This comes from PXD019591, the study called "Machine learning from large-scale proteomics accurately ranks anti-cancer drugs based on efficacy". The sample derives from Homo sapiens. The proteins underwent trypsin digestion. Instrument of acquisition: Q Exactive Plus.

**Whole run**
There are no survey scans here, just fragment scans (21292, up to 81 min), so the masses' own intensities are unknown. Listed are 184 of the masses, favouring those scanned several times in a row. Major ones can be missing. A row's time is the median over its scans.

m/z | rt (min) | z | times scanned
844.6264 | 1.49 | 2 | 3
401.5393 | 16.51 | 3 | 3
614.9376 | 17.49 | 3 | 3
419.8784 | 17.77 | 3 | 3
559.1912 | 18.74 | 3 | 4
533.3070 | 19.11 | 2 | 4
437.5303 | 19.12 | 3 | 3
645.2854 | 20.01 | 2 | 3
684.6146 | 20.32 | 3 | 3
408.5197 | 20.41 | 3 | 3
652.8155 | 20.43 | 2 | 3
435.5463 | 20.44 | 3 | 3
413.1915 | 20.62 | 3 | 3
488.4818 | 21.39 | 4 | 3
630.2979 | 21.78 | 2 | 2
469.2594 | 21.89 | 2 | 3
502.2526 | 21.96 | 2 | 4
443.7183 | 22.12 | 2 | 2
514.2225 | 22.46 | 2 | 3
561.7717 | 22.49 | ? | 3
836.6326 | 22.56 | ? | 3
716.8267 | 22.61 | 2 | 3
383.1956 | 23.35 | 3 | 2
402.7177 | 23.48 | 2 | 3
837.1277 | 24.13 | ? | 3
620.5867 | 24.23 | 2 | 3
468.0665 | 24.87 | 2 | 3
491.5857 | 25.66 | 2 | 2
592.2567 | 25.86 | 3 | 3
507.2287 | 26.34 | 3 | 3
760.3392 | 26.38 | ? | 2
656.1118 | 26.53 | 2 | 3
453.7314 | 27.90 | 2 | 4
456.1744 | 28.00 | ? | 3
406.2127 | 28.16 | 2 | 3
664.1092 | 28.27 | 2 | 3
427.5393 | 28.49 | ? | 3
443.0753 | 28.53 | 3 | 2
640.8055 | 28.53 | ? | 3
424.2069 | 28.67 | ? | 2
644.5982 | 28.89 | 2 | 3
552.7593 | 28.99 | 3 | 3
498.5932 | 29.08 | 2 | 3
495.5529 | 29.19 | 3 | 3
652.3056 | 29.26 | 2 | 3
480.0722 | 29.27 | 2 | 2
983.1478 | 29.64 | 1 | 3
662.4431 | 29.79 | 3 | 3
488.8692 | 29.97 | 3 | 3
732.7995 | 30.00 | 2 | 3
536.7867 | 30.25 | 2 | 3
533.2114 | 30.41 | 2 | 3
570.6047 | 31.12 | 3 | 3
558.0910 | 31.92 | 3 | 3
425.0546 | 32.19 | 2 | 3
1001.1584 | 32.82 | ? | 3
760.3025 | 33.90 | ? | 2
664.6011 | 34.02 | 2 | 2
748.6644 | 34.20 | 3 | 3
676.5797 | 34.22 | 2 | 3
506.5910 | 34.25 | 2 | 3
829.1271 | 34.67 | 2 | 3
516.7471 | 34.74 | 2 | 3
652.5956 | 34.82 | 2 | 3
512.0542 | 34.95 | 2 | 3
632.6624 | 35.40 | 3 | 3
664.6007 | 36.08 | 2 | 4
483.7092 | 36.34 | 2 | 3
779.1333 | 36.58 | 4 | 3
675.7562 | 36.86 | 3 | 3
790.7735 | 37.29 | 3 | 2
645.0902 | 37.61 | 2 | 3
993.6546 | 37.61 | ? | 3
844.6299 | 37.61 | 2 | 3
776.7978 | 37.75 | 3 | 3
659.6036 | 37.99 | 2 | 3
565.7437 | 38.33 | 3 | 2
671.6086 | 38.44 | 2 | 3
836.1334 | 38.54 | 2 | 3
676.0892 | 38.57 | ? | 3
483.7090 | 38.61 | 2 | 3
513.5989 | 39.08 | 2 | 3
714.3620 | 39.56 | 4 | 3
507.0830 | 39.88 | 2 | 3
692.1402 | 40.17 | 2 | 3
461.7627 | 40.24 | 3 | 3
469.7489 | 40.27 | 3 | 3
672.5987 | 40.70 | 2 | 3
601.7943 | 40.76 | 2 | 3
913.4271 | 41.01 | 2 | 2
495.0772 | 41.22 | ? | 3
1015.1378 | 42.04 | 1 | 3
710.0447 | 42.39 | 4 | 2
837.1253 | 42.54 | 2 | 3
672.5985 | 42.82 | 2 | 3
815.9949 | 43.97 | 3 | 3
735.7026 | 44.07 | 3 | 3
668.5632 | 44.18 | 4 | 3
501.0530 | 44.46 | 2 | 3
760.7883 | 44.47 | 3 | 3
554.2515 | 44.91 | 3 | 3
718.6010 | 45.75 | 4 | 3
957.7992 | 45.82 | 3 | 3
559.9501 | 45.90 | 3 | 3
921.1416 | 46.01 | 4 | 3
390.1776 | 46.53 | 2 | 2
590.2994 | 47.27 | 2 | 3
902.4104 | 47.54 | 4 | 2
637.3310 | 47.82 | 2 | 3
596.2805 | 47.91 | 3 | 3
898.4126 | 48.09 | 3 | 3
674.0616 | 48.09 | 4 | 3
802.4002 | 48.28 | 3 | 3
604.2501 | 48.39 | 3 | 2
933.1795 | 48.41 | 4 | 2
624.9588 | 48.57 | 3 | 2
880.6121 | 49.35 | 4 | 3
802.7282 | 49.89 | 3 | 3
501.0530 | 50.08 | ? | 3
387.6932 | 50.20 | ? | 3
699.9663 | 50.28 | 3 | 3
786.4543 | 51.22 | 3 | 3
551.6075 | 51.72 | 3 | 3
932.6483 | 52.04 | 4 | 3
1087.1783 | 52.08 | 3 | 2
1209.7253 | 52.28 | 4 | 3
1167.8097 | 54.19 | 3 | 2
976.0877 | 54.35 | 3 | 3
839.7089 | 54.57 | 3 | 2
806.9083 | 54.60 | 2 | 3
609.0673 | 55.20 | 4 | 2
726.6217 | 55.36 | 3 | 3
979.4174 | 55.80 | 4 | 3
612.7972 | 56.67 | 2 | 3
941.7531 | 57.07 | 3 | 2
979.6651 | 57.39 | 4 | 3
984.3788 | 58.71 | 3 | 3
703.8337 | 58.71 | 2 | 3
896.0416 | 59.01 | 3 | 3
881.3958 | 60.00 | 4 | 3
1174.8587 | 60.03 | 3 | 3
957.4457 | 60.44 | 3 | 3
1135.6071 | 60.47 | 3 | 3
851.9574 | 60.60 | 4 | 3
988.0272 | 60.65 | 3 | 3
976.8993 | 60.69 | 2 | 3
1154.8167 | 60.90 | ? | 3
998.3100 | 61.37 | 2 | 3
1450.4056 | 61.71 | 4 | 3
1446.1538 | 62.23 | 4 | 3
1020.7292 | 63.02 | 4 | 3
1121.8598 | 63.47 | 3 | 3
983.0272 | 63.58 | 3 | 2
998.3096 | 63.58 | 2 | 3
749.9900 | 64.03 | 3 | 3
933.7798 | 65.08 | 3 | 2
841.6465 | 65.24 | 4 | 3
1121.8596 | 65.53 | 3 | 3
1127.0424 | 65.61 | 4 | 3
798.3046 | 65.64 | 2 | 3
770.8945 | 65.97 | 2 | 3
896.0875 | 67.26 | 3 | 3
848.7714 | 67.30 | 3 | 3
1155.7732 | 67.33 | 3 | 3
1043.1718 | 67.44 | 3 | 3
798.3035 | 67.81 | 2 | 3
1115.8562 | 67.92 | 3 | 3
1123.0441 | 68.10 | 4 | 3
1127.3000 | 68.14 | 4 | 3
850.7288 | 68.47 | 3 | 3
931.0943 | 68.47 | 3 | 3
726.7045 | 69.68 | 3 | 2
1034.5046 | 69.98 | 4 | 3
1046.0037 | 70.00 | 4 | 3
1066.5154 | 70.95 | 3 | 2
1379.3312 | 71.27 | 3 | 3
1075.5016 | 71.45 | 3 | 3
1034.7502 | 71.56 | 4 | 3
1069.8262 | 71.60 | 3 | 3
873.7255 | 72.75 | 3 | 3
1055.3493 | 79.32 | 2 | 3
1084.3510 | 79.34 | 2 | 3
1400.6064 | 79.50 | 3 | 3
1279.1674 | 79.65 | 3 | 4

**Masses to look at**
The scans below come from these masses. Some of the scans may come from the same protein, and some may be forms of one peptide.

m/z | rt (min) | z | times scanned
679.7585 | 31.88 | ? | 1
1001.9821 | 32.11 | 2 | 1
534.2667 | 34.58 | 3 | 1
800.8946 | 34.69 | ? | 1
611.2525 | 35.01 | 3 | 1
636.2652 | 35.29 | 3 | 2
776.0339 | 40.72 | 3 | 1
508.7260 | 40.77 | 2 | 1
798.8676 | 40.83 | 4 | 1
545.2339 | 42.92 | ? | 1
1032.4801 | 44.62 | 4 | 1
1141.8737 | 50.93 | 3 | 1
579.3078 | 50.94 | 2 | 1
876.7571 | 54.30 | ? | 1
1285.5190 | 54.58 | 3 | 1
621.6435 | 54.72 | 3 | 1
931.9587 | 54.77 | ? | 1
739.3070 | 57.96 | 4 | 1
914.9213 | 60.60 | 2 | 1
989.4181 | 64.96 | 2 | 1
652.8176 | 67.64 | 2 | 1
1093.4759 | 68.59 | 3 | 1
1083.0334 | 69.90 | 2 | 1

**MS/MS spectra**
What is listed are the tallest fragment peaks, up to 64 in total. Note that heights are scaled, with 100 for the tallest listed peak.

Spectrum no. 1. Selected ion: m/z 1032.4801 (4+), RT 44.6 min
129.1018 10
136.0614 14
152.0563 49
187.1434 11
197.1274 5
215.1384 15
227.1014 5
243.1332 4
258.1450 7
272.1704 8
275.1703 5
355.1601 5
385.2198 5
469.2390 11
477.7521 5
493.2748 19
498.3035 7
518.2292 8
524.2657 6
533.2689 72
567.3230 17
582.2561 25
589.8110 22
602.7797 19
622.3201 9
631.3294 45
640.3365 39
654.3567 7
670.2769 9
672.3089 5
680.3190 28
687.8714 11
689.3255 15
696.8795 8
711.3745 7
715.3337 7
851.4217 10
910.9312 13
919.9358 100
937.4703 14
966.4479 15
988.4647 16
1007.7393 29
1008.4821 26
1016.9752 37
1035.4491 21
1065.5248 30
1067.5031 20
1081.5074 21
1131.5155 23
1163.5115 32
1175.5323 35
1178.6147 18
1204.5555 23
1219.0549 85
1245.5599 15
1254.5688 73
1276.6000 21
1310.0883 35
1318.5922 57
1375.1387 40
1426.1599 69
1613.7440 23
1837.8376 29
Sequences that fit:
1) VERLS[Phospho]SGPEQITLEASSTEGHPGAPSPQHTDQTEAFQK, 65%
2) VERLSS[Phospho]GPEQITLEASSTEGHPGAPSPQHTDQTEAFQK, 35%
Positional isomers that this scan does not fully resolve.
Fragment annotation, assuming the first: 129.1018 -> y1-H2O+ | 187.1434 -> int(IT-CO) | 197.1274 -> int(IT-H2O) | 215.1384 -> int(IT) | 227.1014 -> int(PE) | 243.1332 -> int(LE) | 258.1450 -> y2-NH3+ | 275.1703 -> y2+ | 355.1601 -> int(PEQ) | 385.2198 -> b3+ | 469.2390 -> b9-H3PO4++ | 493.2748 -> y4+ | 498.3035 -> b4+ | 518.2292 -> b9++ | 533.2689 -> b10-H3PO4++ | 567.3230 -> b5-H3PO4+ | 582.2561 -> b10++ | 589.8110 -> b11-H3PO4++ | 602.7797 -> y10++ | 622.3201 -> y5+ | 640.3365 -> b12-H3PO4++ | 654.3567 -> b6-H3PO4+ | 680.3190 -> b12-H2O++ | 689.3255 -> b12++ | 696.8795 -> b13-H3PO4++ | 711.3745 -> b7-H3PO4+ | 715.3337 -> y12++ | 851.4217 -> y7+ | 910.9312 -> y17-H2O++ | 919.9358 -> y17++ | 937.4703 -> b9-H3PO4+ | 966.4479 -> y8+ | 988.4647 -> y18++ | 1016.9752 -> y19++ | 1035.4491 -> b9+ | 1065.5248 -> b10-H3PO4+ | 1067.5031 -> y9+ | 1081.5074 -> y20++ | 1163.5115 -> b10+ | 1175.5323 -> y22++ | 1178.6147 -> b11-H3PO4+ | 1204.5555 -> y10+ | 1219.0549 -> y23++ | 1245.5599 -> y24-H2O++ | 1254.5688 -> y24++ | 1276.6000 -> b11+ | 1310.0883 -> y25-H2O++ | 1426.1599 -> y27++ | 1613.7440 -> y14+

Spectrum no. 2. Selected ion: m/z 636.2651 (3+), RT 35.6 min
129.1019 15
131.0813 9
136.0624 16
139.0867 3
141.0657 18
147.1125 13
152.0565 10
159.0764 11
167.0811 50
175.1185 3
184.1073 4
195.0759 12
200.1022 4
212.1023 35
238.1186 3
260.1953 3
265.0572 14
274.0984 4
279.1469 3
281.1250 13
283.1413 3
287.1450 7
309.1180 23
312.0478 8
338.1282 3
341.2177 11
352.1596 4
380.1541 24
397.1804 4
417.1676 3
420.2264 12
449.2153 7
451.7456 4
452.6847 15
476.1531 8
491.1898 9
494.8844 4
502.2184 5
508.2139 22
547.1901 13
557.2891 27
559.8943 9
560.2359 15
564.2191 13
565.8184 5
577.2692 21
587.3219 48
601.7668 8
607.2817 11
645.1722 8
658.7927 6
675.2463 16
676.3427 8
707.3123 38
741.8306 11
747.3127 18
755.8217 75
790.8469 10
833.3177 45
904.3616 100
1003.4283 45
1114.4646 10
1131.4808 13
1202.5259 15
Sequences that fit: no reliable match

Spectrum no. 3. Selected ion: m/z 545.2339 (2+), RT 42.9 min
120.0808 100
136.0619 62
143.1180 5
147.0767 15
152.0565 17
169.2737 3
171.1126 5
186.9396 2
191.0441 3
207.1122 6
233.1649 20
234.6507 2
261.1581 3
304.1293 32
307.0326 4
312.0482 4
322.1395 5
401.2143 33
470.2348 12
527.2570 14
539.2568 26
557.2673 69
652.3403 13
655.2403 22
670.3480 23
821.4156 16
Sequences that fit:
1) SSFLSS[Phospho]PER, 95%
Fragment annotation: 120.0808 -> imm F | 147.0767 -> a2+ | 233.1649 -> int(FL-CO) | 261.1581 -> int(FL) | 304.1293 -> b3-H2O+ | 322.1395 -> b3+ | 401.2143 -> y3+ | 470.2348 -> y4-H3PO4+ | 557.2673 -> y5-H3PO4+ | 655.2403 -> y5+ | 670.3480 -> y6-H3PO4+

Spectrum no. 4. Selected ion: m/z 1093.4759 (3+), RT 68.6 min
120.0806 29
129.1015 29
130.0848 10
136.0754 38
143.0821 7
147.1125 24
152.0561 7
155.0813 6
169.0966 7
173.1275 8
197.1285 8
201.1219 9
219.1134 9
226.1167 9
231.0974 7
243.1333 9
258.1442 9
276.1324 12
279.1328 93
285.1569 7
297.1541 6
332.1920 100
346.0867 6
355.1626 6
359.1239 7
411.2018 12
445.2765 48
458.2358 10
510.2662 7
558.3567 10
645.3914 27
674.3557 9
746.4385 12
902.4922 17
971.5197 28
Sequences that fit:
1) FAGYVTSIAATELEDDDDDYSS[Phospho]STSLLGQK, 50%
2) FAGYVTSIAATELEDDDDDYSSS[Phospho]TSLLGQK, 30%
3) anything else, 20%
Positional isomers that this scan does not fully resolve.
Fragment annotation, assuming the first: 120.0806 -> imm F | 129.1015 -> y1-H2O+ | 130.0848 -> y1-NH3+ | 136.0754 -> imm Y | 143.0821 -> int(AA) | 147.1125 -> y1+ | 173.1275 -> int(VT-CO) | 201.1219 -> int(VT) | 219.1134 -> b2+ | 231.0974 -> int(TE) | 243.1333 -> int(EL) | 258.1442 -> y2-NH3+ | 276.1324 -> b3+ | 332.1920 -> y3+ | 346.0867 -> int(DDD) | 445.2765 -> y4+ | 558.3567 -> y5+ | 645.3914 -> y6+ | 746.4385 -> y7+ | 902.4922 -> y9-H3PO4+

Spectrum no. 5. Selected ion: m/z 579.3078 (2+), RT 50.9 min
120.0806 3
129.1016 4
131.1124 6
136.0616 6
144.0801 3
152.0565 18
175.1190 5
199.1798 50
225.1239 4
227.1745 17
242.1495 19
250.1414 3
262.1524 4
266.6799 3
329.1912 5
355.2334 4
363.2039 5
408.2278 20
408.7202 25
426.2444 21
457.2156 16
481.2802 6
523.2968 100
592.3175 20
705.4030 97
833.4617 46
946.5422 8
Sequences that fit: not identified

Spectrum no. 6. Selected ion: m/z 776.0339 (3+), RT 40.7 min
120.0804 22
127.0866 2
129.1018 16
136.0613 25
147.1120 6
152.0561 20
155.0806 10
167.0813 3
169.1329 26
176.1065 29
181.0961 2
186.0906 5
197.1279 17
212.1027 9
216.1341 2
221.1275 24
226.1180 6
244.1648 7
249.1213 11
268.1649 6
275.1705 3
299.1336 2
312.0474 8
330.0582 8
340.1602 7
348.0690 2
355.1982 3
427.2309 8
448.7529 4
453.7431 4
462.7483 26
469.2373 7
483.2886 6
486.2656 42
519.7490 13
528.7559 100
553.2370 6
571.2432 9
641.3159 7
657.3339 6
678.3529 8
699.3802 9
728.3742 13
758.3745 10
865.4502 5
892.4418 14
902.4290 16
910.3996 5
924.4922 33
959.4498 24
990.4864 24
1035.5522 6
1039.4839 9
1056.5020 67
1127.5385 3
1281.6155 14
Sequences that fit:
1) FTPVASKFS[Phospho]PGAPGGSGSQPNQK, 85%
2) FTPVAS[Phospho]KFSPGAPGGSGSQPNQK, 10%
Positional isomers that this scan does not fully resolve.
Fragment annotation, assuming the first: 120.0804 -> imm F | 127.0866 -> int(PG-CO) | 129.1018 -> y1-H2O+ | 147.1120 -> y1+ | 155.0806 -> int(PG) | 169.1329 -> int(PV-CO) | 197.1279 -> int(PV) | 212.1027 -> int(PN) | 216.1341 -> int(SK) | 221.1275 -> a2+ | 226.1180 -> int(QP) | 249.1213 -> b2+ | 268.1649 -> int(PVA) | 275.1705 -> y2+ | 299.1336 -> int(PGGS) | 340.1602 -> int(QPN) | 355.1982 -> int(PVAS) | 427.2309 -> b4-H2O+ | 469.2373 -> y4-NH3+ | 483.2886 -> int(PVASK) | 486.2656 -> y4+ | 519.7490 -> y11-H2O++ | 528.7559 -> y11++ | 641.3159 -> y14++ | 758.3745 -> y7+ | 892.4418 -> y19-H3PO4++ | 902.4290 -> y9+ | 959.4498 -> y10+ | 990.4864 -> y21-H3PO4++ | 1039.4839 -> y21++ | 1056.5020 -> y11+ | 1127.5385 -> y12+ | 1281.6155 -> y14+

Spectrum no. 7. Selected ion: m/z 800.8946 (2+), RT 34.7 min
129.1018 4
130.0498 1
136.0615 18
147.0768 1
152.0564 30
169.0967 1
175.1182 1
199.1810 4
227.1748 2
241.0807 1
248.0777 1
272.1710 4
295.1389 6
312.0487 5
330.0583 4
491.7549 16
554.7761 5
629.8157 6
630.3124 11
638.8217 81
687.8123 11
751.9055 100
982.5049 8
Sequences that fit:
1) LLPAGS[Phospho]PSPGSERPR, 90%
Fragment annotation: 169.0967 -> int(PA) | 175.1182 -> y1+ | 199.1810 -> a2+ | 227.1748 -> b2+ | 272.1710 -> y2+ | 491.7549 -> y9++ | 554.7761 -> y11-H3PO4++ | 638.8217 -> y13-H3PO4++ | 687.8123 -> y13++ | 751.9055 -> p-H3PO4++ | 982.5049 -> y9+

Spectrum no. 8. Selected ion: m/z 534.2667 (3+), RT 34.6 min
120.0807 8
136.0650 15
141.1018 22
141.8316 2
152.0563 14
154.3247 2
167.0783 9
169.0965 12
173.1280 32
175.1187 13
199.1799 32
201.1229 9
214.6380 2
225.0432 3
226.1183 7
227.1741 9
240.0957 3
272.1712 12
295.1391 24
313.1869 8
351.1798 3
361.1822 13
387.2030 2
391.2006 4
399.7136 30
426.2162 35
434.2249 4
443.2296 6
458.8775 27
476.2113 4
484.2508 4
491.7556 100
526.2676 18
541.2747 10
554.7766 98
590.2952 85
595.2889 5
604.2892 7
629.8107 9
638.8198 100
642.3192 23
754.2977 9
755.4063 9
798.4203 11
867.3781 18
Same neutral mass as scan 7, at another charge and at about the same time. Recurring here: scan 7's b2+, y1+, y2+ and y9++.
Sequences that fit:
1) LLPAGS[Phospho]PSPGSERPR, 99%
Fragment annotation: 141.1018 -> int(PA-CO) | 169.0965 -> int(PA) | 175.1187 -> y1+ | 199.1799 -> a2+ | 214.6380 -> y3++ | 226.1183 -> int(PAG) | 227.1741 -> b2+ | 272.1712 -> y2+ | 391.2006 -> y7-NH3++ | 399.7136 -> y7++ | 434.2249 -> y8-H2O++ | 443.2296 -> y8++ | 458.8775 -> y13+++ | 491.7556 -> y9++ | 526.2676 -> y10-H3PO4++ | 554.7766 -> y11-H3PO4++ | 590.2952 -> y12-H3PO4++ | 638.8198 -> y13-H3PO4++ | 798.4203 -> y7+

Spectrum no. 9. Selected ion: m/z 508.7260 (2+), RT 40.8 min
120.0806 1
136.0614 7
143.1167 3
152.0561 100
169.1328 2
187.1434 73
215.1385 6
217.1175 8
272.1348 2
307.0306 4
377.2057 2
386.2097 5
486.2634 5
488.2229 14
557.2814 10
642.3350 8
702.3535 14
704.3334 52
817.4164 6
Sequences that fit:
1) TIDRFS[Phospho]PT, 99%
Fragment annotation: 120.0806 -> imm F | 187.1434 -> a2+ | 215.1385 -> b2+ | 217.1175 -> y2+ | 272.1348 -> int(DR) | 486.2634 -> b4+ | 702.3535 -> b6-H3PO4+ | 704.3334 -> y6-H3PO4+ | 817.4164 -> y7-H3PO4+

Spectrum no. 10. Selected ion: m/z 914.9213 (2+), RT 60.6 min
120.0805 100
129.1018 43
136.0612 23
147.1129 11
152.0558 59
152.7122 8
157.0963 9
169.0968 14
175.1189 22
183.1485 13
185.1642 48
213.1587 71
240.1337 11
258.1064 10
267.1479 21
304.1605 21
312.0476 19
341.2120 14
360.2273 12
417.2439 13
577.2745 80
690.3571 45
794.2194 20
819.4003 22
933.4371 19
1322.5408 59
Sequences that fit:
1) VLFFDC[Carbamidomethyl]NNEIC[Carbamidomethyl]IER, 99%
Fragment annotation: 120.0805 -> imm F | 175.1189 -> y1+ | 185.1642 -> a2+ | 213.1587 -> b2+ | 304.1605 -> y2+ | 360.2273 -> b3+ | 417.2439 -> y3+ | 577.2745 -> y4+ | 690.3571 -> y5+ | 819.4003 -> y6+ | 933.4371 -> y7+ | 1322.5408 -> y10+

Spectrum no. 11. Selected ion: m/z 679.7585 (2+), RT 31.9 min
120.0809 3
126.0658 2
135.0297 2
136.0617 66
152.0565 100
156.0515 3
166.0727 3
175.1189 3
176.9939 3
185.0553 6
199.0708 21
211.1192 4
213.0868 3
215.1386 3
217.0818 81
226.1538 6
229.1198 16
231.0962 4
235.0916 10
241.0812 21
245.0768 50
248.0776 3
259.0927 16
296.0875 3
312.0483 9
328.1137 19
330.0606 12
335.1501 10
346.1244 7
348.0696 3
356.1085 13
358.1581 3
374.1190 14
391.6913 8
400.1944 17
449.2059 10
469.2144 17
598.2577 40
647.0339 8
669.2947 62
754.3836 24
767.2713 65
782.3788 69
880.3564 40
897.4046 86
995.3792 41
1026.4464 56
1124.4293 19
Sequences that fit:
1) ARGDS[Phospho]EALDEES, 99%
Fragment annotation: 211.1192 -> b2-NH3+ | 217.0818 -> y2-H2O+ | 229.1198 -> int(LD) | 231.0962 -> int(EE-CO) | 235.0916 -> y2+ | 241.0812 -> int(EE-H2O) | 245.0768 -> int(DE) | 259.0927 -> int(EE) | 335.1501 -> b7-H3PO4++ | 346.1244 -> y3-H2O+ | 356.1085 -> int(DEE-H2O) | 358.1581 -> int(LDE) | 374.1190 -> int(DEE) | 391.6913 -> b8-H3PO4++ | 400.1944 -> b4+ | 449.2059 -> b9-H3PO4++ | 469.2144 -> b5-H3PO4+ | 598.2577 -> b6-H3PO4+ | 669.2947 -> b7-H3PO4+ | 767.2713 -> b7+ | 782.3788 -> b8-H3PO4+ | 880.3564 -> b8+ | 897.4046 -> b9-H3PO4+ | 995.3792 -> b9+ | 1026.4464 -> b10-H3PO4+ | 1124.4293 -> b10+

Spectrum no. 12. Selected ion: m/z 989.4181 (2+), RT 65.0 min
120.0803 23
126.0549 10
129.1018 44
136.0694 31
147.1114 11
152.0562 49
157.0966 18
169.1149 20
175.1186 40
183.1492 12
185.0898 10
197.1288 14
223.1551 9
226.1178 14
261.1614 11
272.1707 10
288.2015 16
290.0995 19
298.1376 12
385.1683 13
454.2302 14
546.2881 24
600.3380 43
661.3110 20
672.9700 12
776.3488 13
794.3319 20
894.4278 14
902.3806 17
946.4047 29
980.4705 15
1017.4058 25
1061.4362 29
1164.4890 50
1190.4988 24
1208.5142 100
Sequences that fit:
1) GVSDSLLFDTS[Phospho]DDEELR, 65%
2) GVSDSLLFDT[Phospho]SDDEELR, 30%
Positional isomers that this scan does not fully resolve.
Fragment annotation, assuming the first: 120.0803 -> imm F | 129.1018 -> a2+ | 157.0966 -> b2+ | 175.1186 -> y1+ | 226.1178 -> b3-H2O+ | 261.1614 -> int(LF) | 288.2015 -> y2+ | 290.0995 -> int(SDS) | 546.2881 -> y4+ | 661.3110 -> y5+ | 776.3488 -> y6+ | 902.3806 -> y15-H2O++ | 946.4047 -> y8-H3PO4+ | 1061.4362 -> y9-H3PO4+ | 1208.5142 -> y10-H3PO4+

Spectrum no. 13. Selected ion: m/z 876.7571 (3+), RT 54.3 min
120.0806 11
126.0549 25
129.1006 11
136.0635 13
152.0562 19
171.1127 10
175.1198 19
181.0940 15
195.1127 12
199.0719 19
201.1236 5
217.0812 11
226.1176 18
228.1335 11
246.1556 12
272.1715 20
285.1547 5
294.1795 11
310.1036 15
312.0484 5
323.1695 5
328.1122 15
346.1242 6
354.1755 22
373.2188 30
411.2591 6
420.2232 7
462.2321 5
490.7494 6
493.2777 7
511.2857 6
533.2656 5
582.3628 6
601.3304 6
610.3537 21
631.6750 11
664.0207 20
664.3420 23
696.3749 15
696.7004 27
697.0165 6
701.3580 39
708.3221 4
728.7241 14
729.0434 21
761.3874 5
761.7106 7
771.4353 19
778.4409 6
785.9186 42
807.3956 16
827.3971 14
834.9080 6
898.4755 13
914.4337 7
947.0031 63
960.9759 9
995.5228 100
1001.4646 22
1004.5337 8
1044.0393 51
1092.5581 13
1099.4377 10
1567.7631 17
Sequences that fit:
1) GAAPTLVPQQPEQVLSSGS[Phospho]PAASEAR, 85%
2) anything else, 15%
Fragment annotation: 175.1198 -> y1+ | 246.1556 -> y2+ | 462.2321 -> y4+ | 493.2777 -> b6-H2O+ | 511.2857 -> b6+ | 533.2656 -> y5+ | 582.3628 -> a7+ | 610.3537 -> b7+ | 701.3580 -> y7+ | 827.3971 -> y9-H3PO4+ | 914.4337 -> y10-H3PO4+ | 960.9759 -> y19-H3PO4++ | 1001.4646 -> y11-H3PO4+ | 1099.4377 -> y11+ | 1567.7631 -> y16-H3PO4+

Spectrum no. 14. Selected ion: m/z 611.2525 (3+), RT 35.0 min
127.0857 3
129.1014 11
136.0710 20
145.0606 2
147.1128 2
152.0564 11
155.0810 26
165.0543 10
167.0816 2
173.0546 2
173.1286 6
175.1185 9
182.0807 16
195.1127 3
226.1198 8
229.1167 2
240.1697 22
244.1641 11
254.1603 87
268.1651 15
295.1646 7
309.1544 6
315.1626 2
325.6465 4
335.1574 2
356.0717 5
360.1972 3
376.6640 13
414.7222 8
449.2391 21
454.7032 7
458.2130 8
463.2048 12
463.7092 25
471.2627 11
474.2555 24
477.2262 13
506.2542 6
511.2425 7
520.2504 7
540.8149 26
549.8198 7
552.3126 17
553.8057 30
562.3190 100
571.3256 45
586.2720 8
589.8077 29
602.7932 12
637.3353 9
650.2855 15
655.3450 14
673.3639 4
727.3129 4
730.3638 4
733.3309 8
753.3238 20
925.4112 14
Sequences that fit:
1) RWDQTADQT[Phospho]PGAT[Phospho]PK, 70%
2) RWDQT[Phospho]ADQTPGAT[Phospho]PK, 20%
Positional isomers that this scan does not fully resolve.
Fragment annotation, assuming the first: 129.1014 -> y1-H2O+ | 147.1128 -> y1+ | 244.1641 -> y2+ | 325.6465 -> y6++ | 335.1574 -> b5-H2O++ | 458.2130 -> b3+ | 552.3126 -> y6-H3PO4+ | 586.2720 -> b4+ | 650.2855 -> y6+ | 733.3309 -> y7-H3PO4+

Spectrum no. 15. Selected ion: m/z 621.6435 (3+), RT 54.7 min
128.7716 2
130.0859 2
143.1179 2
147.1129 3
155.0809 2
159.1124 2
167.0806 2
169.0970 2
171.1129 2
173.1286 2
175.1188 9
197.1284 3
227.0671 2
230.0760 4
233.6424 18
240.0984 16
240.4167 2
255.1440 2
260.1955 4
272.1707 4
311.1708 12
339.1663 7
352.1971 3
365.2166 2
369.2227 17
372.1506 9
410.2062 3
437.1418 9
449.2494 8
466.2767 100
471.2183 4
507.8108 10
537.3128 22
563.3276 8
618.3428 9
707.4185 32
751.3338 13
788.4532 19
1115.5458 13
Sequences that fit:
1) GGDAAVS[Phospho]PGGPPLGLAPPPR, 99%
Fragment annotation: 143.1179 -> int(AV-CO) | 155.0809 -> int(PG) | 169.0970 -> int(AP) | 171.1129 -> int(AV) | 175.1188 -> y1+ | 230.0760 -> b3+ | 233.6424 -> y4++ | 255.1440 -> y2-NH3+ | 272.1707 -> y2+ | 352.1971 -> y3-NH3+ | 365.2166 -> int(GPPL) | 369.2227 -> y3+ | 372.1506 -> b5+ | 449.2494 -> y4-NH3+ | 466.2767 -> y4+ | 471.2183 -> b6+ | 507.8108 -> y10++ | 537.3128 -> y5+ | 707.4185 -> y7+ | 751.3338 -> b10-H3PO4+ | 1115.5458 -> b14-H3PO4+

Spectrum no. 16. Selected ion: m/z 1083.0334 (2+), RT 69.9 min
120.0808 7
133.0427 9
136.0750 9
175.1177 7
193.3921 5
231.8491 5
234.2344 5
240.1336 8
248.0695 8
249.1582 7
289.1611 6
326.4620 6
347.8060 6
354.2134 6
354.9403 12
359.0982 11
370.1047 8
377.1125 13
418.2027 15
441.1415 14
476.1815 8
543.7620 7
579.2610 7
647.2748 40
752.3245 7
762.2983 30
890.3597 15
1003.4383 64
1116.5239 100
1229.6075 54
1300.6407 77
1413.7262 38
Sequences that fit:
1) LYC[Carbamidomethyl]SEVLAILLQDNDENR, 99%
Fragment annotation: 133.0427 -> imm C(cam) | 136.0750 -> imm Y | 175.1177 -> y1+ | 248.0695 -> int(C[Carbamidomethyl]S) | 249.1582 -> a2+ | 289.1611 -> y2+ | 359.0982 -> int(C[Carbamidomethyl]SE-H2O) | 377.1125 -> int(C[Carbamidomethyl]SE) | 418.2027 -> y3+ | 476.1815 -> int(C[Carbamidomethyl]SEV) | 647.2748 -> y5+ | 752.3245 -> b6+ | 762.2983 -> y6+ | 890.3597 -> y7+ | 1003.4383 -> y8+ | 1116.5239 -> y9+ | 1229.6075 -> y10+ | 1300.6407 -> y11+ | 1413.7262 -> y12+

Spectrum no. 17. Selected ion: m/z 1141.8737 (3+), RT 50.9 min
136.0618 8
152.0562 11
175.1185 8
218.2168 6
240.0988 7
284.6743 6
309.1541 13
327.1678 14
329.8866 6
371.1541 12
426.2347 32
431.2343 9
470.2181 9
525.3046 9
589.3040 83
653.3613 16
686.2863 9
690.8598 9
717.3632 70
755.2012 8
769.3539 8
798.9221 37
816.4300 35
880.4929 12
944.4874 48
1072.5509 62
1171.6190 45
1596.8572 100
Sequences that fit:
1) ASETVSEAS[Phospho]PGSTASQTGVPTQVVQQVQGTQQR, 50%
2) ASETVS[Phospho]EASPGSTASQTGVPTQVVQQVQGTQQR, 10%
3) AS[Phospho]ETVSEASPGSTASQTGVPTQVVQQVQGTQQR, 5%
4) ASETVSEASPGS[Phospho]TASQTGVPTQVVQQVQGTQQR, 5%
5) anything else, 30%
Positional isomers that this scan does not fully resolve.
Fragment annotation, assuming the first: 175.1185 -> y1+ | 309.1541 -> int(PTQ-H2O) | 327.1678 -> int(PTQ) | 371.1541 -> b4-H2O+ | 426.2347 -> int(VPTQ) | 431.2343 -> y3+ | 470.2181 -> b5-H2O+ | 525.3046 -> int(PTQVV) | 589.3040 -> y5+ | 653.3613 -> int(PTQVVQ) | 717.3632 -> y6+ | 798.9221 -> y14++ | 816.4300 -> y7+ | 944.4874 -> y8+ | 1072.5509 -> y9+ | 1171.6190 -> y10+ | 1596.8572 -> y14+

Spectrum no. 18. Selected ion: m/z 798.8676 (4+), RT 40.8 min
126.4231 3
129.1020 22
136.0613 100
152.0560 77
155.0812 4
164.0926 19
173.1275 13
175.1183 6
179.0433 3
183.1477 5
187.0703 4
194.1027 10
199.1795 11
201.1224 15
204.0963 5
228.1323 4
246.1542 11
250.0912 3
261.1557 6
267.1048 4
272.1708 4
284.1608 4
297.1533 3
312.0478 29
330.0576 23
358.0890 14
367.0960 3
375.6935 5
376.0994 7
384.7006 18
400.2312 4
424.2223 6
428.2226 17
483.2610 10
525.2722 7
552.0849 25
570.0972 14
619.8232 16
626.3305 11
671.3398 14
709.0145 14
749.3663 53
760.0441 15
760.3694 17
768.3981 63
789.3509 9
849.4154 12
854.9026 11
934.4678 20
Sequences that fit:
1) ISLTSLHSASSNTSLSGHRGS[Phospho]PS[Phospho]PPQAEAR, 30%
2) ISLTSLHSASSNTSLS[Phospho]GHRGSPS[Phospho]PPQAEAR, 10%
3) anything else, 60%
Positional isomers that this scan does not fully resolve.
Fragment annotation, assuming the first: 173.1275 -> a2+ | 175.1183 -> y1+ | 201.1224 -> b2+ | 246.1542 -> y2+ | 297.1533 -> int(PQA) | 375.6935 -> y7-H2O++ | 384.7006 -> y7++ | 428.2226 -> y4-H2O+ | 671.3398 -> y6+ | 768.3981 -> y7+ | 854.9026 -> y16-H3PO4++ | 934.4678 -> y9-H3PO4+

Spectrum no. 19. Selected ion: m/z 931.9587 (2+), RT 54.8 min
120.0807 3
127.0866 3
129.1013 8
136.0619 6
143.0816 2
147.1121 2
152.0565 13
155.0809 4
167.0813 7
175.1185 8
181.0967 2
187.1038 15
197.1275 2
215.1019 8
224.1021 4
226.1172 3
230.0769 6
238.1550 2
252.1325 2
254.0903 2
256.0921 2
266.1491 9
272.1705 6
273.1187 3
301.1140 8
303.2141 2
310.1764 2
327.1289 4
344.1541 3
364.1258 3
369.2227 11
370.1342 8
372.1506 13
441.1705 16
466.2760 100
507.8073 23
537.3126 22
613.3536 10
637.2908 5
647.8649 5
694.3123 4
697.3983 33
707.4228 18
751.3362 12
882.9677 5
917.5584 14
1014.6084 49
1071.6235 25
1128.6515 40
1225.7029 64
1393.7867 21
Same neutral mass as scan 15, in a different charge state and at about the same time. Shared peaks include scan 15's b5+, y1+, y2+, y3+, y4+, y5+, y7+ and y10++.
Sequences that fit:
1) GGDAAVS[Phospho]PGGPPLGLAPPPR, 99%
Fragment annotation: 127.0866 -> int(PG-CO) | 143.0816 -> int(AA) | 155.0809 -> int(PG) | 175.1185 -> y1+ | 230.0769 -> b3+ | 252.1325 -> int(GPP) | 266.1491 -> int(APP) | 272.1705 -> y2+ | 273.1187 -> a4+ | 301.1140 -> b4+ | 344.1541 -> a5+ | 364.1258 -> int(VS[Phospho]P) | 369.2227 -> y3+ | 372.1506 -> b5+ | 466.2760 -> y4+ | 507.8073 -> y10++ | 537.3126 -> y5+ | 613.3536 -> y13++ | 637.2908 -> b8-H3PO4+ | 647.8649 -> y14-H3PO4++ | 694.3123 -> b9-H3PO4+ | 697.3983 -> y15-H3PO4++ | 707.4228 -> y7+ | 751.3362 -> b10-H3PO4+ | 882.9677 -> p-H3PO4++ | 917.5584 -> y9+ | 1014.6084 -> y10+ | 1071.6235 -> y11+ | 1128.6515 -> y12+ | 1225.7029 -> y13+ | 1393.7867 -> y15-H3PO4+

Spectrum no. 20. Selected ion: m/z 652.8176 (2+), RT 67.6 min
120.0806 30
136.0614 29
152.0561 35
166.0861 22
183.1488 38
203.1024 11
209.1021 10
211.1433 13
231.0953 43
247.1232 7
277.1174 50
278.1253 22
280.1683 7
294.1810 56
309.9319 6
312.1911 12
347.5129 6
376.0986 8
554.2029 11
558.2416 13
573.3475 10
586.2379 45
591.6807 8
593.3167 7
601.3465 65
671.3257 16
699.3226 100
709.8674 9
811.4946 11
Sequences that fit:
1) HAS[Phospho]PILPITEF, 99%
Fragment annotation: 120.0806 -> imm F | 166.0861 -> y1+ | 183.1488 -> int(PI-CO) | 203.1024 -> int(TE-CO) | 209.1021 -> b2+ | 211.1433 -> int(PI) | 231.0953 -> int(TE) | 277.1174 -> y2-H2O+ | 278.1253 -> b3-H3PO4+ | 294.1810 -> int(PIT-H2O) | 312.1911 -> int(PIT) | 376.0986 -> b3+ | 558.2416 -> a5+ | 586.2379 -> b5+ | 601.3465 -> b6-H3PO4+ | 671.3257 -> a6+ | 699.3226 -> b6+

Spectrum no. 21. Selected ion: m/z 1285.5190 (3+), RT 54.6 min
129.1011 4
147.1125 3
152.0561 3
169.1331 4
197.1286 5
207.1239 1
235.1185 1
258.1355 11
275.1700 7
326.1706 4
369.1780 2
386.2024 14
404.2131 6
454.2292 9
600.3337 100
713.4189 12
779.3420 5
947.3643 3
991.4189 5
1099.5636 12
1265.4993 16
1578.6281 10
Sequences that fit:
1) NGFPHPEPDC[Carbamidomethyl]NPSEAAS[Phospho]EESNS[Phospho]EIEQEIPVEQK, 25%
2) NGFPHPEPDC[Carbamidomethyl]NPSEAASEES[Phospho]NS[Phospho]EIEQEIPVEQK, 25%
3) NGFPHPEPDC[Carbamidomethyl]NPSEAAS[Phospho]EES[Phospho]NSEIEQEIPVEQK, 25%
4) NGFPHPEPDC[Carbamidomethyl]NPS[Phospho]EAASEESNS[Phospho]EIEQEIPVEQK, 5%
5) anything else, 20%
Positional isomers that this scan does not fully resolve.
Fragment annotation, assuming the first: 129.1011 -> y1-H2O+ | 147.1125 -> y1+ | 169.1331 -> int(PV-CO) | 197.1286 -> int(PV) | 207.1239 -> int(PH-CO) | 235.1185 -> int(PH) | 275.1700 -> y2+ | 326.1706 -> int(PVE) | 386.2024 -> y3-H2O+ | 404.2131 -> y3+ | 454.2292 -> int(PVEQ) | 600.3337 -> y5+ | 713.4189 -> y6+ | 779.3420 -> b7+ | 991.4189 -> b9+ | 1099.5636 -> y9+ | 1265.4993 -> b11+ | 1578.6281 -> b14+

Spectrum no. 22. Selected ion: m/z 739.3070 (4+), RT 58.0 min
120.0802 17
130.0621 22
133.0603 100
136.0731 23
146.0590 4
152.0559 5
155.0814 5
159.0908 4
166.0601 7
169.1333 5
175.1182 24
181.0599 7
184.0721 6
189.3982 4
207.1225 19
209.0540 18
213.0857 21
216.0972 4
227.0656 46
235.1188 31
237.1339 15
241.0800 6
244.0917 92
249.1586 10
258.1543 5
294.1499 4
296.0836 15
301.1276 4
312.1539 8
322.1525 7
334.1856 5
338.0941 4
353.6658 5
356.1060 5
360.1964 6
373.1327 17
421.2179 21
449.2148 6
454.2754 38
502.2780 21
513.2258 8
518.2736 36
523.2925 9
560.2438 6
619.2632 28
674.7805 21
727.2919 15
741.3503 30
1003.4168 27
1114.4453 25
Sequences that fit: no reliable match

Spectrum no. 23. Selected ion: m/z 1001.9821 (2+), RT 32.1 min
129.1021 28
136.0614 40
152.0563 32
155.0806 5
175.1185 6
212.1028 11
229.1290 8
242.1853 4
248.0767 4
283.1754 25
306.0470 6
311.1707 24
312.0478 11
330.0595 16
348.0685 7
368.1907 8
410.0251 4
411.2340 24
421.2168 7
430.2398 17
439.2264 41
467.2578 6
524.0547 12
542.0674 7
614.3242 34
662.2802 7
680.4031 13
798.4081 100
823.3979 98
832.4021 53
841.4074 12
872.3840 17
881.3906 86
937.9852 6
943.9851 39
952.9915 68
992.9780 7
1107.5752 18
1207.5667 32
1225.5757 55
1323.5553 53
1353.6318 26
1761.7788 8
Sequences that fit:
1) LKPGGVGAPSSSS[Phospho]PSPSPSAR, 70%
2) LKPGGVGAPSS[Phospho]SSPSPSPSAR, 10%
3) LKPGGVGAPSSS[Phospho]SPSPSPSAR, 5%
4) anything else, 15%
Positional isomers that this scan does not fully resolve.
Fragment annotation, assuming the first: 155.0806 -> int(PG) | 175.1185 -> y1+ | 212.1028 -> int(PGG) | 229.1290 -> y2-NH3+ | 242.1853 -> b2+ | 283.1754 -> int(KPG) | 311.1707 -> int(PGGV) | 368.1907 -> int(PGGVG) | 430.2398 -> y4+ | 439.2264 -> int(PGGVGA) | 467.2578 -> b11-H2O++ | 614.3242 -> y6+ | 662.2802 -> y13++ | 680.4031 -> b8+ | 798.4081 -> y8+ | 832.4021 -> y19-H3PO4++ | 872.3840 -> y19-H2O++ | 881.3906 -> y19++ | 952.9915 -> p-H3PO4++ | 992.9780 -> p-H2O++ | 1107.5752 -> b13-H3PO4+ | 1225.5757 -> y13-H3PO4+ | 1323.5553 -> y13+ | 1353.6318 -> y15-H3PO4+ | 1761.7788 -> y19+

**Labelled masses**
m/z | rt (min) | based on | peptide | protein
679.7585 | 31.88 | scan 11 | ARGDS[Phospho]EALDEES | HDGFL2
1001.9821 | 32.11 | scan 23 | LKPGGVGAPSSSS[Phospho]PSPSPSAR (site uncertain) | SYMPK
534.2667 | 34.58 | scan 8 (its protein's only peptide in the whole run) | LLPAGS[Phospho]PSPGSERPR | HMX2 (rests on one peptide)
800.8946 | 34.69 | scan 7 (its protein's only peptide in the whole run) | LLPAGS[Phospho]PSPGSERPR | HMX2 (rests on one peptide)
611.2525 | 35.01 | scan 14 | RWDQTADQT[Phospho]PGAT[Phospho]PK (site uncertain) | SF3B1
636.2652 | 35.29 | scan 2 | unknown | -
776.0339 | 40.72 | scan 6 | FTPVASKFS[Phospho]PGAPGGSGSQPNQK (site uncertain) | ZYX
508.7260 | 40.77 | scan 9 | TIDRFS[Phospho]PT | HIC1
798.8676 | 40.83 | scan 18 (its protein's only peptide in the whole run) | ISLTSLHSASSNTSLSGHRGS[Phospho]PS[Phospho]PPQAEAR (only a guess) | SHKBP1, if the peptide is right (rests on one peptide)
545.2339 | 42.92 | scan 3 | SSFLSS[Phospho]PER | C2CD3
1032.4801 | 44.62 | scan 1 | VERLS[Phospho]SGPEQITLEASSTEGHPGAPSPQHTDQTEAFQK (site uncertain) | PDXDC1
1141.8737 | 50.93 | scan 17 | ASETVSEAS[Phospho]PGSTASQTGVPTQVVQQVQGTQQR (uncertain) | RFX1, if the peptide is right
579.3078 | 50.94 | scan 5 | unknown | -
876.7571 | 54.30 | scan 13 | GAAPTLVPQQPEQVLSSGS[Phospho]PAASEAR | IL16
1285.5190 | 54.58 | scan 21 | NGFPHPEPDC[Carbamidomethyl]NPSEAAS[Phospho]EESNS[Phospho]EIEQEIPVEQK (only a guess) | DDX21, if the peptide is right
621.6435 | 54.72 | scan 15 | GGDAAVS[Phospho]PGGPPLGLAPPPR | HIC1
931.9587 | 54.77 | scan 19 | GGDAAVS[Phospho]PGGPPLGLAPPPR | HIC1
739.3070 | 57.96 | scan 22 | unknown | -
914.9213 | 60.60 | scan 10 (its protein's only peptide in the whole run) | VLFFDC[Carbamidomethyl]NNEIC[Carbamidomethyl]IER | CMPK1 (rests on one peptide)
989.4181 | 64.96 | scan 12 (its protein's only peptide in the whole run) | GVSDSLLFDTS[Phospho]DDEELR (site uncertain) | FEZ2 (rests on one peptide)
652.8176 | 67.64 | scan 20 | HAS[Phospho]PILPITEF | TMPO
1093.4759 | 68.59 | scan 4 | FAGYVTSIAATELEDDDDDYSS[Phospho]STSLLGQK (uncertain) | SF3B1, if the peptide is right
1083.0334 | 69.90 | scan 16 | LYC[Carbamidomethyl]SEVLAILLQDNDENR | CTNNBL1

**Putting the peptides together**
- Scans 9, 15 and 19: 2 peptides of Hypermethylated in cancer 1 protein (HIC1, Q14526). These scans cover residues 360-379 and 726-733 of its 733 residues.